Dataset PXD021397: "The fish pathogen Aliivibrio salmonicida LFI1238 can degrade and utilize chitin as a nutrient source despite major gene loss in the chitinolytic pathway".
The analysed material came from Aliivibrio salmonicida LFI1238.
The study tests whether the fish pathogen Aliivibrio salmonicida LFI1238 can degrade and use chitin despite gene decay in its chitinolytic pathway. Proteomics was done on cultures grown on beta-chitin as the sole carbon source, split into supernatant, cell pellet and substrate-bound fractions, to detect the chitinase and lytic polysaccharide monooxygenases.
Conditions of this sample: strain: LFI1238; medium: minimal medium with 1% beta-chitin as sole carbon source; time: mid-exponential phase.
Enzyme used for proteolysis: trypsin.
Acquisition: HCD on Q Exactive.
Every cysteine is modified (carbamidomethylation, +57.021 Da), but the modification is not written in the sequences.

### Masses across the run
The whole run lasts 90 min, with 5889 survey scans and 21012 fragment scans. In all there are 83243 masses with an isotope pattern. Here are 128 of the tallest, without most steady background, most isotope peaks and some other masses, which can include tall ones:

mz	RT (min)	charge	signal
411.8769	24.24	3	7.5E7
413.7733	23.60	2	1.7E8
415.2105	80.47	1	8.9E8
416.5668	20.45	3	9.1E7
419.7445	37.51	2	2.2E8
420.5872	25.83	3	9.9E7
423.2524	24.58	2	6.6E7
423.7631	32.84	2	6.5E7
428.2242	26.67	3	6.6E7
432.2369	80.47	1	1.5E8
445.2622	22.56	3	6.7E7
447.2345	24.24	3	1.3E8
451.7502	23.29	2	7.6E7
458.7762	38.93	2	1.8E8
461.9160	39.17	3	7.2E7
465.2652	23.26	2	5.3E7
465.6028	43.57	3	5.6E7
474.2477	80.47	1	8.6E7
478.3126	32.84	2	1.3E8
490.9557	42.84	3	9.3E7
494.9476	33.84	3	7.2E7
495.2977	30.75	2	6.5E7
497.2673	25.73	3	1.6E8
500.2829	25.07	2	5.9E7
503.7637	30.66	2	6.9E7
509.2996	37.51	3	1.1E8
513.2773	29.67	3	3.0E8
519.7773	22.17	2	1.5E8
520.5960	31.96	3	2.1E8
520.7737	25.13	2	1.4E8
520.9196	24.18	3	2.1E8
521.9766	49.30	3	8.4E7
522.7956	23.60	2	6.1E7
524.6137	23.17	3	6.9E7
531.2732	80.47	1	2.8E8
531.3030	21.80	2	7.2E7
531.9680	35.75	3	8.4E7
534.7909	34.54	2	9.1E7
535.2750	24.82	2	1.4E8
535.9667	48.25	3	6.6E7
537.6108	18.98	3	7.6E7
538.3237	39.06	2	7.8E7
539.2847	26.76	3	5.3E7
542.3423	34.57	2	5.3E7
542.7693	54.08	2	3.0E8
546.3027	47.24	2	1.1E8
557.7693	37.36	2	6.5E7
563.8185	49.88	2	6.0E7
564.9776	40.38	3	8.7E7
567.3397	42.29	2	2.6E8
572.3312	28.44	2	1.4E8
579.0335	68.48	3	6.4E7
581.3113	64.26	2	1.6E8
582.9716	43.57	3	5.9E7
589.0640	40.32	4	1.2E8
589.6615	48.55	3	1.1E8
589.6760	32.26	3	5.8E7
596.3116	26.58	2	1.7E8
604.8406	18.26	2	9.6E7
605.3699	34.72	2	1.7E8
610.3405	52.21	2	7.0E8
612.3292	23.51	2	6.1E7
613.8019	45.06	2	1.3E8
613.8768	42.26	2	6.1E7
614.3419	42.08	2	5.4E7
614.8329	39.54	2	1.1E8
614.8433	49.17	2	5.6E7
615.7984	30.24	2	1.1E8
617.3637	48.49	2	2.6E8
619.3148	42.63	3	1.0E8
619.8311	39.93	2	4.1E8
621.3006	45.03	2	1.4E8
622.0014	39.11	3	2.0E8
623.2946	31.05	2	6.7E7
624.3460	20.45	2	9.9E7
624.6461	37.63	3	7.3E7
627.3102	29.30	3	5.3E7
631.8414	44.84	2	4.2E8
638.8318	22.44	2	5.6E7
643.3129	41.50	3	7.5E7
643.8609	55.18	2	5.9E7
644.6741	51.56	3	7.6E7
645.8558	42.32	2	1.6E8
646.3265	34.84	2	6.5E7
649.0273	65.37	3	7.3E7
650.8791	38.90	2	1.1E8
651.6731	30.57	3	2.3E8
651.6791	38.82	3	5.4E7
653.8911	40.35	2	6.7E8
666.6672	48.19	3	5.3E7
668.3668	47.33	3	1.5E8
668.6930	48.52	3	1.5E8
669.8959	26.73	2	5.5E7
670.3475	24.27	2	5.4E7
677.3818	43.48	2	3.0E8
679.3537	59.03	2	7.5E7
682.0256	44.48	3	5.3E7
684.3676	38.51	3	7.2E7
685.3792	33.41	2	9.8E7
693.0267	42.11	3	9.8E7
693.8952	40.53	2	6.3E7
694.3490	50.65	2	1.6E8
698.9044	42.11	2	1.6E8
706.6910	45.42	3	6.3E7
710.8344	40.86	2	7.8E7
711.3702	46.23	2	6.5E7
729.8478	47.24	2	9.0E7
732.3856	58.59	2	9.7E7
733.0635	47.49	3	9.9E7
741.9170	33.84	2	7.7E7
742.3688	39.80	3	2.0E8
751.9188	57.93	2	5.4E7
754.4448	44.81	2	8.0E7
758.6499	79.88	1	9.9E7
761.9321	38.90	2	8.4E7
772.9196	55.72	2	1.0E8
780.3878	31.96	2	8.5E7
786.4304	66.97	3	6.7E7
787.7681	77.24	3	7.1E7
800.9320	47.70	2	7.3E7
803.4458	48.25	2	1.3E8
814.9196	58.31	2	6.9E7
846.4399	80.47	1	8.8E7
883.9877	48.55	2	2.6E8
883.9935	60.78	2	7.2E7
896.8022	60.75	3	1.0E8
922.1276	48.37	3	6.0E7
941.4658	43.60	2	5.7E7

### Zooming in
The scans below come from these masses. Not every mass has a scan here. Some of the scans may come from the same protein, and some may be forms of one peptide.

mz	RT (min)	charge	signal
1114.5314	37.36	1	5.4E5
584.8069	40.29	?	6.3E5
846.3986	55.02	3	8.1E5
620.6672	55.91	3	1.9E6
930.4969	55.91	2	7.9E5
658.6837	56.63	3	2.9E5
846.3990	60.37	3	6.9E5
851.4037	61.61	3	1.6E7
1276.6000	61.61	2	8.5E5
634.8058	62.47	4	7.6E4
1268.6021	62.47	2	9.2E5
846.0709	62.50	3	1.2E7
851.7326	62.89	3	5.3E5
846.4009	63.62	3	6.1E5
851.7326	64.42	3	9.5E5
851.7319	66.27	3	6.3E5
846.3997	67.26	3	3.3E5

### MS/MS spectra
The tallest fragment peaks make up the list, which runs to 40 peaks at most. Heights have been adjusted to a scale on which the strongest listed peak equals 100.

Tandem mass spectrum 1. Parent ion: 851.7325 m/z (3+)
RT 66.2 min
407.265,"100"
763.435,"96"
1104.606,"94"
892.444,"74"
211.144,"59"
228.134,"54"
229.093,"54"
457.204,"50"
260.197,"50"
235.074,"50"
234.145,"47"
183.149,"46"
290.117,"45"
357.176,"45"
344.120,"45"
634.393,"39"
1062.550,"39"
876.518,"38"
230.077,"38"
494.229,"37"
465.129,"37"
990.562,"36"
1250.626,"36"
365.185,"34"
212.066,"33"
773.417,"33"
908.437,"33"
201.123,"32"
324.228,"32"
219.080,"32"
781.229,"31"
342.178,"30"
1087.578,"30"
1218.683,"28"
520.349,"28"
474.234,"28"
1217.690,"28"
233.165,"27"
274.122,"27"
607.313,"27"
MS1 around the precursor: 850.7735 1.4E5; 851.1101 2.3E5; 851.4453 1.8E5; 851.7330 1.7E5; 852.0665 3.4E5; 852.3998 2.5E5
Match: M[+15.9949]SDDNN[+0.9840]SVLNNDINNIENIFIK (0.55); M[+15.9949]SDDN[+0.9840]NSVLNNDINNIENIFIK (0.35)
Fragment assignments, assuming the first: {"235.074": "b2", "260.197": "y2", "342.178": "int(LNN)", "344.120": "int(NND)", "357.176": "int(NIE)", "407.265": "y3", "457.204": "int(LNND)", "465.129": "b4", "520.349": "y4", "634.393": "y5", "763.435": "y6", "781.229": "b7", "876.518": "y7", "990.562": "y8", "1087.578": "y9-NH3", "1104.606": "y9", "1217.690": "y10", "1218.683": "y10 M+1"}

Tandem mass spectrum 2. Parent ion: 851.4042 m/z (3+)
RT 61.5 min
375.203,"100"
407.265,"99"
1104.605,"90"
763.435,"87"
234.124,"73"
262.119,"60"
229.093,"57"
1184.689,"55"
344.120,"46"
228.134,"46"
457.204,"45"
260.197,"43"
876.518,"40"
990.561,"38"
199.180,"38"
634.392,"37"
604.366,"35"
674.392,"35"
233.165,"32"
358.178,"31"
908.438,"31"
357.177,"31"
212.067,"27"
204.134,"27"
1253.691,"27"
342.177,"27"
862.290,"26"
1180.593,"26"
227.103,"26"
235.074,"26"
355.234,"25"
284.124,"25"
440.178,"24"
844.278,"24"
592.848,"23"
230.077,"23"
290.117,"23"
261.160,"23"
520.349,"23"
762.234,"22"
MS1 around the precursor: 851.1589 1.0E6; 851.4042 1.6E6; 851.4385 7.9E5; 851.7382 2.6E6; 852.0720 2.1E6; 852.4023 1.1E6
Match: M[+15.9949]SDDNNSVLNNDINNIENIFIK (0.90)
Fragment assignments: {"204.134": "y3^2", "235.074": "b2", "260.197": "y2", "342.177": "int(LNN)", "344.120": "int(DNN)", "357.177": "int(NIE)", "375.203": "int(NIF)", "407.265": "y3", "457.204": "int(LNND)", "520.349": "y4", "634.392": "y5", "762.234": "b7-H2O", "763.435": "y6", "862.290": "b8-NH3", "876.518": "y7", "990.561": "y8", "1104.605": "y9"}
Another precursor seems to contribute: LLQITDTHLFALPEGALLGVSTLK, charge 3, m/z 850.82; its peaks: b3 355.234, y6 604.366, y12 1184.689, b11 1253.691

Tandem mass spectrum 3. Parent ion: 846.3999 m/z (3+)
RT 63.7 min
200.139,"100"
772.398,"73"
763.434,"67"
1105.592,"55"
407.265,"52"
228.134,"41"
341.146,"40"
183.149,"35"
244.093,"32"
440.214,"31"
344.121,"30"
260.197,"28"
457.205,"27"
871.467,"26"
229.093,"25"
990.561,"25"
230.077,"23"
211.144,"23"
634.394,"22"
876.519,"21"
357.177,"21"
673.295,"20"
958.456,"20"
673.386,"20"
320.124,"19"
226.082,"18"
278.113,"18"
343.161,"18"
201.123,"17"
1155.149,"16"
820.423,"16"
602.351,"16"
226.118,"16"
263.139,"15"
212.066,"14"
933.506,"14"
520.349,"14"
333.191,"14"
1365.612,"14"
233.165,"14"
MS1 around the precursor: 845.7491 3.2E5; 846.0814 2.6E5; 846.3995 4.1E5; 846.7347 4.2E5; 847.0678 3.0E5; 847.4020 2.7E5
Relative to scan 2, the neutral mass is about 15.01 Da lighter. The peaks in common include scan 2's y2, y3, y4, y5, y6, y7 and y8.
Match: MSDDNNSVLNNDIN[+0.9840]NIENIFIK (0.80); something else (0.20)
Fragment assignments: {"260.197": "y2", "343.161": "int(NDI)", "344.121": "int(DNN)", "357.177": "int(NIE)", "407.265": "y3", "457.205": "int(LNND)", "520.349": "y4", "634.394": "y5", "763.434": "y6", "876.519": "y7", "990.561": "y8", "1105.592": "y9"}

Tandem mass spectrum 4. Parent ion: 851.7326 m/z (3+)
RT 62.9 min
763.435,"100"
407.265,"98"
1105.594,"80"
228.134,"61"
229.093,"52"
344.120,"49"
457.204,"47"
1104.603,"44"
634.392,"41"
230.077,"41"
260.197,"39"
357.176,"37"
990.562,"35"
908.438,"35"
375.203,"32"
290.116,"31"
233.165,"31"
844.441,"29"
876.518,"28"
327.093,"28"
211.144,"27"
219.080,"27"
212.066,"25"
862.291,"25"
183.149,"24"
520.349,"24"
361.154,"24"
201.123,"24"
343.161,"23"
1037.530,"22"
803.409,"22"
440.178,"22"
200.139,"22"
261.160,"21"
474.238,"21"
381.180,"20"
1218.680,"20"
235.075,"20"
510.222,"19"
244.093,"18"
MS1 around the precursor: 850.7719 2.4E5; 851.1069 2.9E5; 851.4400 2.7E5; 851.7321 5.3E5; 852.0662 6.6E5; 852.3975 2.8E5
Match: M[+15.9949]SDDNNSVLNNDIN[+0.9840]NIENIFIK (0.30); M[+15.9949]SDDNN[+0.9840]SVLNNDINNIENIFIK (0.25); M[+15.9949]SDDN[+0.9840]NSVLNNDINNIENIFIK (0.20); M[+15.9949]SDDNNSVLNN[+0.9840]DINNIENIFIK (0.05); something else (0.20)
Fragment assignments, assuming the first: {"235.075": "b2", "260.197": "y2", "343.161": "int(NDI)", "344.120": "int(DNN)", "357.176": "int(NIE)", "375.203": "int(NIF)", "407.265": "y3", "457.204": "int(LNND)", "520.349": "y4", "634.392": "y5", "763.435": "y6", "862.291": "b8-NH3", "876.518": "y7", "990.562": "y8", "1105.594": "y9", "1218.680": "y10"}

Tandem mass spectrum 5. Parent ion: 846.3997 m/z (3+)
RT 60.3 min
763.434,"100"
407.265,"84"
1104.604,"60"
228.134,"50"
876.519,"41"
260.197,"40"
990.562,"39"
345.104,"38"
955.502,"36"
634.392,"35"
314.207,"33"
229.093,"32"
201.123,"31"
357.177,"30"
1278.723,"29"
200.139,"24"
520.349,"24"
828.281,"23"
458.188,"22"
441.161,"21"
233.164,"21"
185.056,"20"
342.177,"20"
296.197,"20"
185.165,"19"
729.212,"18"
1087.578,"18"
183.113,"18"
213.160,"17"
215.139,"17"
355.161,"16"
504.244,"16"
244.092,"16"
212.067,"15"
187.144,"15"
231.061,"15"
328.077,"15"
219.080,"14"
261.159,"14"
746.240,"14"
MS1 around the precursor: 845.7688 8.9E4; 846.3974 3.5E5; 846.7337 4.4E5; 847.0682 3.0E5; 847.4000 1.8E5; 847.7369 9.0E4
Match: MSDDNNSVLN[+0.9840]NDINNIENIFIK (0.40); MSDDNNSVLNN[+0.9840]DINNIENIFIK (0.40); something else (0.20)
Fragment assignments, assuming the first: {"185.165": "int(VL-CO)", "200.139": "int(IN-CO)", "213.160": "int(VL)", "219.080": "b2", "228.134": "int(IN)", "229.093": "int(NN)", "231.061": "int(DD)", "233.164": "int(IF-CO)", "244.092": "int(EN)", "260.197": "y2", "261.159": "int(IF)", "342.177": "int(INN)", "345.104": "int(DDN)", "357.177": "int(NIE)", "407.265": "y3", "458.188": "int(LN[+0.9840]ND)", "504.244": "int(ENIF)", "520.349": "y4", "634.392": "y5", "746.240": "b7-H2O", "763.434": "y6", "876.519": "y7", "990.562": "y8", "1087.578": "y9-NH3", "1104.604": "y9"}

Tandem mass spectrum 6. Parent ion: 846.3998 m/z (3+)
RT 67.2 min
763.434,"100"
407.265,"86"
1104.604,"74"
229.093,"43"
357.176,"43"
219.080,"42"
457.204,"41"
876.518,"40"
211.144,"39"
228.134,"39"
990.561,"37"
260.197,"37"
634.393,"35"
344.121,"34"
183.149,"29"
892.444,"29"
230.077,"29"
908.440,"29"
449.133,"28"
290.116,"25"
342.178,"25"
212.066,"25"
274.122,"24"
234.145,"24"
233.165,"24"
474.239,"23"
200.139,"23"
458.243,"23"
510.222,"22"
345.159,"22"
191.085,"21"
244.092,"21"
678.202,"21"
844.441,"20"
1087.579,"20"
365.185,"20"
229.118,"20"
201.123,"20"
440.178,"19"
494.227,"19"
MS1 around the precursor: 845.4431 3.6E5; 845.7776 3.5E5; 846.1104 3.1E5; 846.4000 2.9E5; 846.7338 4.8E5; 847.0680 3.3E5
Compared with scan 2, this peptide measures about 15.01 Da lighter. Shared peaks include that scan's y2, y3, y5, y6, y7, y8 and y9.
Match: MSDDNN[+0.9840]SVLNNDINNIENIFIK (0.60); MSDDN[+0.9840]NSVLNNDINNIENIFIK (0.20); something else (0.20)
Fragment assignments, assuming the first: {"191.085": "a2", "200.139": "int(LN-CO)", "201.123": "int(DI-CO)", "219.080": "b2", "228.134": "int(LN)", "229.093": "int(NN)", "229.118": "int(DI)", "230.077": "int(DN)", "244.092": "int(EN)", "260.197": "y2", "342.178": "int(LNN)", "344.121": "int(NND)", "357.176": "int(NIE)", "407.265": "y3", "449.133": "b4", "457.204": "int(LNND)", "634.393": "y5", "678.202": "b6", "763.434": "y6", "876.518": "y7", "990.561": "y8", "1087.579": "y9-NH3", "1104.604": "y9"}

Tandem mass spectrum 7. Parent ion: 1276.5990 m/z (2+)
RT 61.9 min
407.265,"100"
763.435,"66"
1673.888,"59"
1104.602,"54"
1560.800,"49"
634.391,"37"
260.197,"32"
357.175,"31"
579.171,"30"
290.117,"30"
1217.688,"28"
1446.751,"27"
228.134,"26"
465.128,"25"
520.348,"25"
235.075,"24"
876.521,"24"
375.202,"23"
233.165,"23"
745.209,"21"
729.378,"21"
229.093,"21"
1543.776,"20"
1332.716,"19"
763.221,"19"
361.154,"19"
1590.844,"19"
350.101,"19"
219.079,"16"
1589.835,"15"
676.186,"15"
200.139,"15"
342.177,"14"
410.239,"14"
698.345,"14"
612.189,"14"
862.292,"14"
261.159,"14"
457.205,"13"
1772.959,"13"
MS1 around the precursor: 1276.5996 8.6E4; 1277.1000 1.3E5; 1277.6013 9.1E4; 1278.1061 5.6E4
Same neutral mass as scan 2, at another charge and at about the same time. Recurring here: scan 2's b2, y2, y3, y4, y5, y6, y7 and y9.
Match: M[+15.9949]SDDNNSVLNNDINNIENIFIK (0.99)
Fragment assignments: {"200.139": "int(LN-CO)", "228.134": "int(LN)", "229.093": "int(NN)", "233.165": "int(IF-CO)", "235.075": "b2", "260.197": "y2", "261.159": "int(IF)", "342.177": "int(LNN)", "350.101": "b3", "357.175": "int(NIE)", "375.202": "int(NIF)", "407.265": "y3", "457.205": "int(LNND)", "465.128": "b4", "520.348": "y4", "579.171": "b5", "634.391": "y5", "676.186": "b6-NH3", "763.221": "b7-NH3", "763.435": "y6", "862.292": "b8-NH3", "876.521": "y7", "1104.602": "y9", "1217.688": "y10", "1332.716": "y11", "1446.751": "y12", "1543.776": "y13-NH3", "1560.800": "y13", "1673.888": "y14", "1772.959": "y15"}

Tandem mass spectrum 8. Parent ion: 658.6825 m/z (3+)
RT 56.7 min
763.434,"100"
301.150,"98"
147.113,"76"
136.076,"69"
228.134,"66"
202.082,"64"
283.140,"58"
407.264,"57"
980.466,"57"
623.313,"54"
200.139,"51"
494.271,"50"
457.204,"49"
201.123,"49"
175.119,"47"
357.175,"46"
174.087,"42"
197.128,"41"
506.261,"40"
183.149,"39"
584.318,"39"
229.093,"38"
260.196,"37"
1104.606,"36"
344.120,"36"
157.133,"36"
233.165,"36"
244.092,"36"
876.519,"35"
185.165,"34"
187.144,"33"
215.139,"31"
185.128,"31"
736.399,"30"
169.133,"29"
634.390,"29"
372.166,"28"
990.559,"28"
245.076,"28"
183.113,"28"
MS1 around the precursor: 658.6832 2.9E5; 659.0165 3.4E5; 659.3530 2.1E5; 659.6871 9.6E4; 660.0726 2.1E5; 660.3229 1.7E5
Against scan 7, the neutral mass is about 578.16 Da lighter. Recurring here: scan 7's y2, y3, y5, y6, y7 and y9.
Match: NSVLNNDINNIENIFIK (0.99)
Fragment assignments: {"147.113": "y1", "174.087": "a2", "202.082": "b2", "260.196": "y2", "283.140": "b3-H2O", "301.150": "b3", "344.120": "int(NND)", "357.175": "int(NIE)", "407.264": "y3", "457.204": "int(LNND)", "634.390": "y5", "763.434": "y6", "876.519": "y7", "990.559": "y8", "1104.606": "y9"}

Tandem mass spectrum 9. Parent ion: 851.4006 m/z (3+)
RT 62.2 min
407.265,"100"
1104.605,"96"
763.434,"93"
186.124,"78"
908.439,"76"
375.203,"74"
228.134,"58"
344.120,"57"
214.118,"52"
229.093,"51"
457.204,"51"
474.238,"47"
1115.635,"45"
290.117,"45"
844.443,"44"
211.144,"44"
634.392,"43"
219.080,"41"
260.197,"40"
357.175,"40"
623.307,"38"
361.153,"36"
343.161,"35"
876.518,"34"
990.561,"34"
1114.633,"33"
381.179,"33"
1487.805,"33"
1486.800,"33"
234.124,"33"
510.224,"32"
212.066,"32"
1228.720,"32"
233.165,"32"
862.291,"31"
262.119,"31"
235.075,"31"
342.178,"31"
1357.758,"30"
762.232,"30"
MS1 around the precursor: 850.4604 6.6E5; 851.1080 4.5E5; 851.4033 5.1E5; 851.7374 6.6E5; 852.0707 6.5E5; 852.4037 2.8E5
Same neutral mass as scan 7, in a different charge state and at about the same time. Recurring here: that scan's b2, y2, y3, y5, y6, y7 and y9.
Match: M[+15.9949]SDDNNSVLNNDINNIENIFIK (0.90)
Fragment assignments: {"235.075": "b2", "260.197": "y2", "342.178": "int(LNN)", "343.161": "int(NDI)", "344.120": "int(DNN)", "357.175": "int(NIE)", "375.203": "int(NIF)", "407.265": "y3", "457.204": "int(LNND)", "634.392": "y5", "762.232": "b7-H2O", "763.434": "y6", "862.291": "b8-NH3", "876.518": "y7", "990.561": "y8", "1104.605": "y9"}

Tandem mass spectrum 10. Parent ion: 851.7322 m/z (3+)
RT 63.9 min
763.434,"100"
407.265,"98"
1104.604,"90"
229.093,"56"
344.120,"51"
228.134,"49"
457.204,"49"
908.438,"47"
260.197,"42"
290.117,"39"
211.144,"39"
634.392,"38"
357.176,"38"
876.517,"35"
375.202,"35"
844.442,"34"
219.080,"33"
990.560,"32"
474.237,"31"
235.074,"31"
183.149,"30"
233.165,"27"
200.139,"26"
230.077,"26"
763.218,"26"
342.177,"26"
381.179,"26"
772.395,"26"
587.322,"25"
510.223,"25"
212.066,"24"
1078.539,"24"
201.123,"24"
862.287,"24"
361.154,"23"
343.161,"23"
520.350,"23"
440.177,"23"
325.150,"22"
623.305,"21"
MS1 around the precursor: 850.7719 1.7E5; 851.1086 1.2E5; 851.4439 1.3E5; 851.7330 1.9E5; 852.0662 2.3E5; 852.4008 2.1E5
Match: M[+15.9949]SDDN[+0.9840]NSVLNNDINNIENIFIK (0.40); M[+15.9949]SDDNN[+0.9840]SVLNNDINNIENIFIK (0.35); M[+15.9949]SDDNNSVLNN[+0.9840]DINNIENIFIK (0.05); M[+15.9949]SDDNNSVLN[+0.9840]NDINNIENIFIK (0.05); something else (0.15)
Fragment assignments, assuming the first: {"235.074": "b2", "260.197": "y2", "342.177": "int(LNN)", "343.161": "int(NDI)", "344.120": "int(NND)", "357.176": "int(NIE)", "375.202": "int(NIF)", "407.265": "y3", "457.204": "int(LNND)", "520.350": "y4", "634.392": "y5", "763.218": "b7-H2O", "763.434": "y6", "772.395": "y13-NH3^2", "862.287": "b8-H2O", "876.517": "y7", "990.560": "y8", "1104.604": "y9"}

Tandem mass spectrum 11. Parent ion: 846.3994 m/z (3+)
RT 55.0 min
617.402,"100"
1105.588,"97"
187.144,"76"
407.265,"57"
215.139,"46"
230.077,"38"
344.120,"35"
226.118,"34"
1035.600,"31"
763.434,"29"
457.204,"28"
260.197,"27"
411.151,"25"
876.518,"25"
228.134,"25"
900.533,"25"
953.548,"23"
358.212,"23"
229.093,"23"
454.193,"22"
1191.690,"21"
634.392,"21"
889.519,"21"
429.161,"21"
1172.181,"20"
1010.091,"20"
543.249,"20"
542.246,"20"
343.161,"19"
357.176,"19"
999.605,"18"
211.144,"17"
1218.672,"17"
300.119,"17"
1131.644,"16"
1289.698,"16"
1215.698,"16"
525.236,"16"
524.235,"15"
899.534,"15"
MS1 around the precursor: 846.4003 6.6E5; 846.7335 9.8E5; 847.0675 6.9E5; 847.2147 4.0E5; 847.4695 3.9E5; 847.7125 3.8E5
Match: MSDDNNSVLNNDINN[+0.9840]IENIFIK (0.45); MSDDNNSVLNNDIN[+0.9840]NIENIFIK (0.45)
Fragment assignments, assuming the first: {"260.197": "y2", "343.161": "int(NDI)", "344.120": "int(DNN)", "357.176": "int(IEN)", "407.265": "y3", "457.204": "int(LNND)", "634.392": "y5", "763.434": "y6", "876.518": "y7", "1105.588": "y9", "1218.672": "y10"}

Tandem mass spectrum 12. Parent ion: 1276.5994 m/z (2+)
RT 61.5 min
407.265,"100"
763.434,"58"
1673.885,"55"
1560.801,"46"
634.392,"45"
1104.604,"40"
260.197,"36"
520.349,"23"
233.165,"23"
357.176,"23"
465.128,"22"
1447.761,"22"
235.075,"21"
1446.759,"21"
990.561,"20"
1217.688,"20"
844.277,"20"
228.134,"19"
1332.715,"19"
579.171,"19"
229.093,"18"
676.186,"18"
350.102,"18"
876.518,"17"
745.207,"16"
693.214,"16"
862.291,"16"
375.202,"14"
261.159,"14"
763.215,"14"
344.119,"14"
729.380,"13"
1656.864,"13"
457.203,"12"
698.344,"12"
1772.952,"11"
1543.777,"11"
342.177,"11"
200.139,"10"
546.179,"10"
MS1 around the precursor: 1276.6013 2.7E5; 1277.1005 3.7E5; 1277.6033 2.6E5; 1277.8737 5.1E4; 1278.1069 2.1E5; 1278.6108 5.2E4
The same precursor as scan 7 and at about the same time. Recurring here: that scan's y7, y9, y10, y11, y12, y13, y14 and y15.
Match: M[+15.9949]SDDNNSVLNNDINNIENIFIK (0.99)
Fragment assignments: {"200.139": "int(LN-CO)", "228.134": "int(LN)", "229.093": "int(NN)", "233.165": "int(IF-CO)", "235.075": "b2", "260.197": "y2", "261.159": "int(IF)", "342.177": "int(LNN)", "344.119": "int(DNN)", "350.102": "b3", "357.176": "int(NIE)", "375.202": "int(NIF)", "407.265": "y3", "457.203": "int(LNND)", "465.128": "b4", "520.349": "y4", "579.171": "b5", "634.392": "y5", "676.186": "b6-NH3", "693.214": "b6", "763.215": "b7-NH3", "763.434": "y6", "862.291": "b8-NH3", "876.518": "y7", "990.561": "y8", "1104.604": "y9", "1217.688": "y10", "1332.715": "y11", "1446.759": "y12", "1447.761": "y12 M+1", "1543.777": "y13-NH3", "1560.801": "y13", "1656.864": "y14-NH3", "1673.885": "y14", "1772.952": "y15"}

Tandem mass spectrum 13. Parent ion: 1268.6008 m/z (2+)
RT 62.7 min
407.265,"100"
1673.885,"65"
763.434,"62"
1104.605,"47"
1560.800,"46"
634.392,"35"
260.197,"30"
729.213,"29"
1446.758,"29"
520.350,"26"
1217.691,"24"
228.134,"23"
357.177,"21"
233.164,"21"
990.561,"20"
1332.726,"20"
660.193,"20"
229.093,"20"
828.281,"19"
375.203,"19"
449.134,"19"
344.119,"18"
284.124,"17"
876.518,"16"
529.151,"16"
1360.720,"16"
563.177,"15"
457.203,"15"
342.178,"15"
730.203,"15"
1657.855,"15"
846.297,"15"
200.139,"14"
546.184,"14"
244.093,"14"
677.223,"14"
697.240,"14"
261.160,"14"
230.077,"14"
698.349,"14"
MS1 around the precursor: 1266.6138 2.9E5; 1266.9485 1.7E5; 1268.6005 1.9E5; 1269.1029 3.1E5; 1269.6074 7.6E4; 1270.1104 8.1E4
Relative to scan 9, this peptide measures about 15.99 Da lighter. Recurring here: that scan's y2, y3, y5, y6, y7, y8 and y9.
Match: MSDDNNSVLNNDINNIENIFIK (0.99)
Fragment assignments: {"200.139": "int(LN-CO)", "228.134": "int(LN)", "229.093": "int(NN)", "230.077": "int(DN)", "233.164": "int(IF-CO)", "244.093": "int(EN)", "260.197": "y2", "261.160": "int(IF)", "342.178": "int(LNN)", "344.119": "int(DNN)", "357.177": "int(NIE)", "375.203": "int(NIF)", "407.265": "y3", "449.134": "b4", "457.203": "int(LNND)", "520.350": "y4", "563.177": "b5", "634.392": "y5", "660.193": "b6-NH3", "677.223": "b6", "763.434": "y6", "846.297": "b8-NH3", "876.518": "y7", "990.561": "y8", "1104.605": "y9", "1217.691": "y10", "1332.726": "y11", "1446.758": "y12", "1560.800": "y13", "1673.885": "y14"}

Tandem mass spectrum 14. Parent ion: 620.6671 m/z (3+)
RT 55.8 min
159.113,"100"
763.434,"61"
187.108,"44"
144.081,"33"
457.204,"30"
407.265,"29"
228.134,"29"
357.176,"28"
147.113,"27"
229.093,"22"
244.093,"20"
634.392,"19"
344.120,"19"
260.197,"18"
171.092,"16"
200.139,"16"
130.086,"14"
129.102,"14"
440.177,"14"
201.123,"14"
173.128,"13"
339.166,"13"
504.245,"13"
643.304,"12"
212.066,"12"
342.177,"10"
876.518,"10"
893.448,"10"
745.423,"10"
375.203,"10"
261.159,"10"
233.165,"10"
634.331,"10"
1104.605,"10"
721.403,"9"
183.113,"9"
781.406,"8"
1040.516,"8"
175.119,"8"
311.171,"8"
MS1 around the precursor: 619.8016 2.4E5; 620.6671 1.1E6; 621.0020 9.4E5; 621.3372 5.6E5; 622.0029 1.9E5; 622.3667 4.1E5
Relative to scan 8, this peptide measures about 114.05 Da lighter. Recurring here: that scan's y1, y2, y3, y5, y6, y7 and y9. Shifted by that mass: scan 8's b3 to 187.108 (b2 here).
Match: SVLNNDINNIENIFIK (0.99)
Fragment assignments: {"129.102": "y1-H2O", "130.086": "y1-NH3", "147.113": "y1", "159.113": "a2", "187.108": "b2", "200.139": "int(LN-CO)", "228.134": "int(LN)", "229.093": "int(NN)", "233.165": "int(IF-CO)", "244.093": "int(EN)", "260.197": "y2", "261.159": "int(IF)", "339.166": "int(NIE-H2O)", "342.177": "int(LNN)", "344.120": "int(NND)", "357.176": "int(NIE)", "375.203": "int(NIF)", "407.265": "y3", "457.204": "int(LNND)", "504.245": "int(ENIF)", "634.392": "y5", "643.304": "b6", "745.423": "y6-H2O", "763.434": "y6", "876.518": "y7", "1104.605": "y9"}

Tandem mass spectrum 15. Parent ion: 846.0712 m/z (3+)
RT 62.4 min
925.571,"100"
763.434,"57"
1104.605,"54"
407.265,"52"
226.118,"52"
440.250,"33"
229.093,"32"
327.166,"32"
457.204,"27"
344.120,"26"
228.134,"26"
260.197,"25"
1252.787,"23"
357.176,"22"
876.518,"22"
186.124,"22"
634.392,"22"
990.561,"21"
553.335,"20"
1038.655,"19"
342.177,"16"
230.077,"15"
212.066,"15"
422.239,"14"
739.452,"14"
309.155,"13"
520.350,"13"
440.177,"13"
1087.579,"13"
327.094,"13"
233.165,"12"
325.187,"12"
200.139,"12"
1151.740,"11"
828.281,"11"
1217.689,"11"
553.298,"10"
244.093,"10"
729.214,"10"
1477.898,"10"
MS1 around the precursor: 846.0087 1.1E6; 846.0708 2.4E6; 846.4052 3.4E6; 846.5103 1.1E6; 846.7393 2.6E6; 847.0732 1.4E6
The same neutral mass as scan 13, in a different charge state and at about the same time. Recurring here: scan 13's y3, y4, y5, y6, y7, y8, y9 and y10.
Match: MSDDNNSVLNNDINNIENIFIK (0.90)
Fragment assignments: {"260.197": "y2", "342.177": "int(LNN)", "344.120": "int(DNN)", "357.176": "int(NIE)", "407.265": "y3", "457.204": "int(LNND)", "520.350": "y4", "634.392": "y5", "763.434": "y6", "876.518": "y7", "990.561": "y8", "1087.579": "y9-NH3", "1104.605": "y9", "1217.689": "y10"}
Another precursor seems to contribute: NVPQTLIPQVIDLLK, charge 2, m/z 846.01; its peaks: y8 925.571, y9 1038.655, y10 1151.740, y11 1252.787, y13 1477.898

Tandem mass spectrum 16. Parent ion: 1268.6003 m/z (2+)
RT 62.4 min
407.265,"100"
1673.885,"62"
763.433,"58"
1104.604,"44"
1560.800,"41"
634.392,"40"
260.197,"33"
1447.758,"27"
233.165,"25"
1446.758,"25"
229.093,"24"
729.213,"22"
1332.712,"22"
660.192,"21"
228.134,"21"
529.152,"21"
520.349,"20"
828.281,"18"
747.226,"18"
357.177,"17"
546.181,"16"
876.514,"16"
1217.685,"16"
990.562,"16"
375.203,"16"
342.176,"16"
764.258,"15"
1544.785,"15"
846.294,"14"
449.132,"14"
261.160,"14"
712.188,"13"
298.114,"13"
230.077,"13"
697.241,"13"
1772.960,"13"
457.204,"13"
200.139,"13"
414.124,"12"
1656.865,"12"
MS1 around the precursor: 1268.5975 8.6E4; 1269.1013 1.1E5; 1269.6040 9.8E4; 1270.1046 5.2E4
Same precursor as scan 13 and at about the same time. The peaks in common include that scan's y7, y8, y9, y10, y11, y12, y13 and y14.
Match: MSDDNNSVLNNDINNIENIFIK (0.99)
Fragment assignments: {"200.139": "int(LN-CO)", "228.134": "int(LN)", "229.093": "int(NN)", "230.077": "int(DN)", "233.165": "int(IF-CO)", "260.197": "y2", "261.160": "int(IF)", "342.176": "int(LNN)", "357.177": "int(NIE)", "375.203": "int(NIF)", "407.265": "y3", "449.132": "b4", "457.204": "int(LNND)", "520.349": "y4", "634.392": "y5", "660.192": "b6-NH3", "747.226": "b7-NH3", "763.433": "y6", "764.258": "b7", "846.294": "b8-NH3", "876.514": "y7", "990.562": "y8", "1104.604": "y9", "1217.685": "y10", "1332.712": "y11", "1446.758": "y12", "1447.758": "y12 M+1", "1560.800": "y13", "1656.865": "y14-NH3", "1673.885": "y14", "1772.960": "y15"}

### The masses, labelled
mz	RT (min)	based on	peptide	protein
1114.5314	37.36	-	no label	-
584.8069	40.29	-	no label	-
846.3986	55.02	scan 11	MSDDNNSVLNNDINN[+0.9840]IENIFIK (site uncertain)	Exported protein, putative phage protein (B6EGM7)
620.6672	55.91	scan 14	SVLNNDINNIENIFIK	Exported protein, putative phage protein (B6EGM7)
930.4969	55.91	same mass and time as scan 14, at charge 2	SVLNNDINNIENIFIK	Exported protein, putative phage protein (B6EGM7)
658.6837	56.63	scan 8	NSVLNNDINNIENIFIK	Exported protein, putative phage protein (B6EGM7)
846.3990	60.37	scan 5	MSDDNNSVLN[+0.9840]NDINNIENIFIK (only a guess)	Exported protein, putative phage protein (B6EGM7), if the peptide is right
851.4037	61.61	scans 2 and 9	M[+15.9949]SDDNNSVLNNDINNIENIFIK	Exported protein, putative phage protein (B6EGM7)
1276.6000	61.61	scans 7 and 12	M[+15.9949]SDDNNSVLNNDINNIENIFIK	Exported protein, putative phage protein (B6EGM7)
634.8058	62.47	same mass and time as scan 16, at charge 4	MSDDNNSVLNNDINNIENIFIK	Exported protein, putative phage protein (B6EGM7)
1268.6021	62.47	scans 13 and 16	MSDDNNSVLNNDINNIENIFIK	Exported protein, putative phage protein (B6EGM7)
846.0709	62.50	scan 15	MSDDNNSVLNNDINNIENIFIK	Exported protein, putative phage protein (B6EGM7)
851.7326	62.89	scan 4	M[+15.9949]SDDNNSVLNNDIN[+0.9840]NIENIFIK (only a guess)	Exported protein, putative phage protein (B6EGM7), if the peptide is right
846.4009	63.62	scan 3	MSDDNNSVLNNDIN[+0.9840]NIENIFIK (uncertain)	Exported protein, putative phage protein (B6EGM7), if the peptide is right
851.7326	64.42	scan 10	M[+15.9949]SDDN[+0.9840]NSVLNNDINNIENIFIK (site uncertain)	Exported protein, putative phage protein (B6EGM7)
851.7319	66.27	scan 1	M[+15.9949]SDDNN[+0.9840]SVLNNDINNIENIFIK (site uncertain)	Exported protein, putative phage protein (B6EGM7)
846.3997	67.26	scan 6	MSDDNN[+0.9840]SVLNNDINNIENIFIK (uncertain)	Exported protein, putative phage protein (B6EGM7), if the peptide is right

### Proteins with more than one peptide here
- Scans 1, 2, 7, 8, 9, 10, 11, 12, 13, 14, 15 and 16: 3 peptides of Exported protein, putative phage protein (VSAL_I1922, B6EGM7). These scans cover residues 79-100 of its 741 residues. Scans 3, 4, 5 and 6 may belong here too.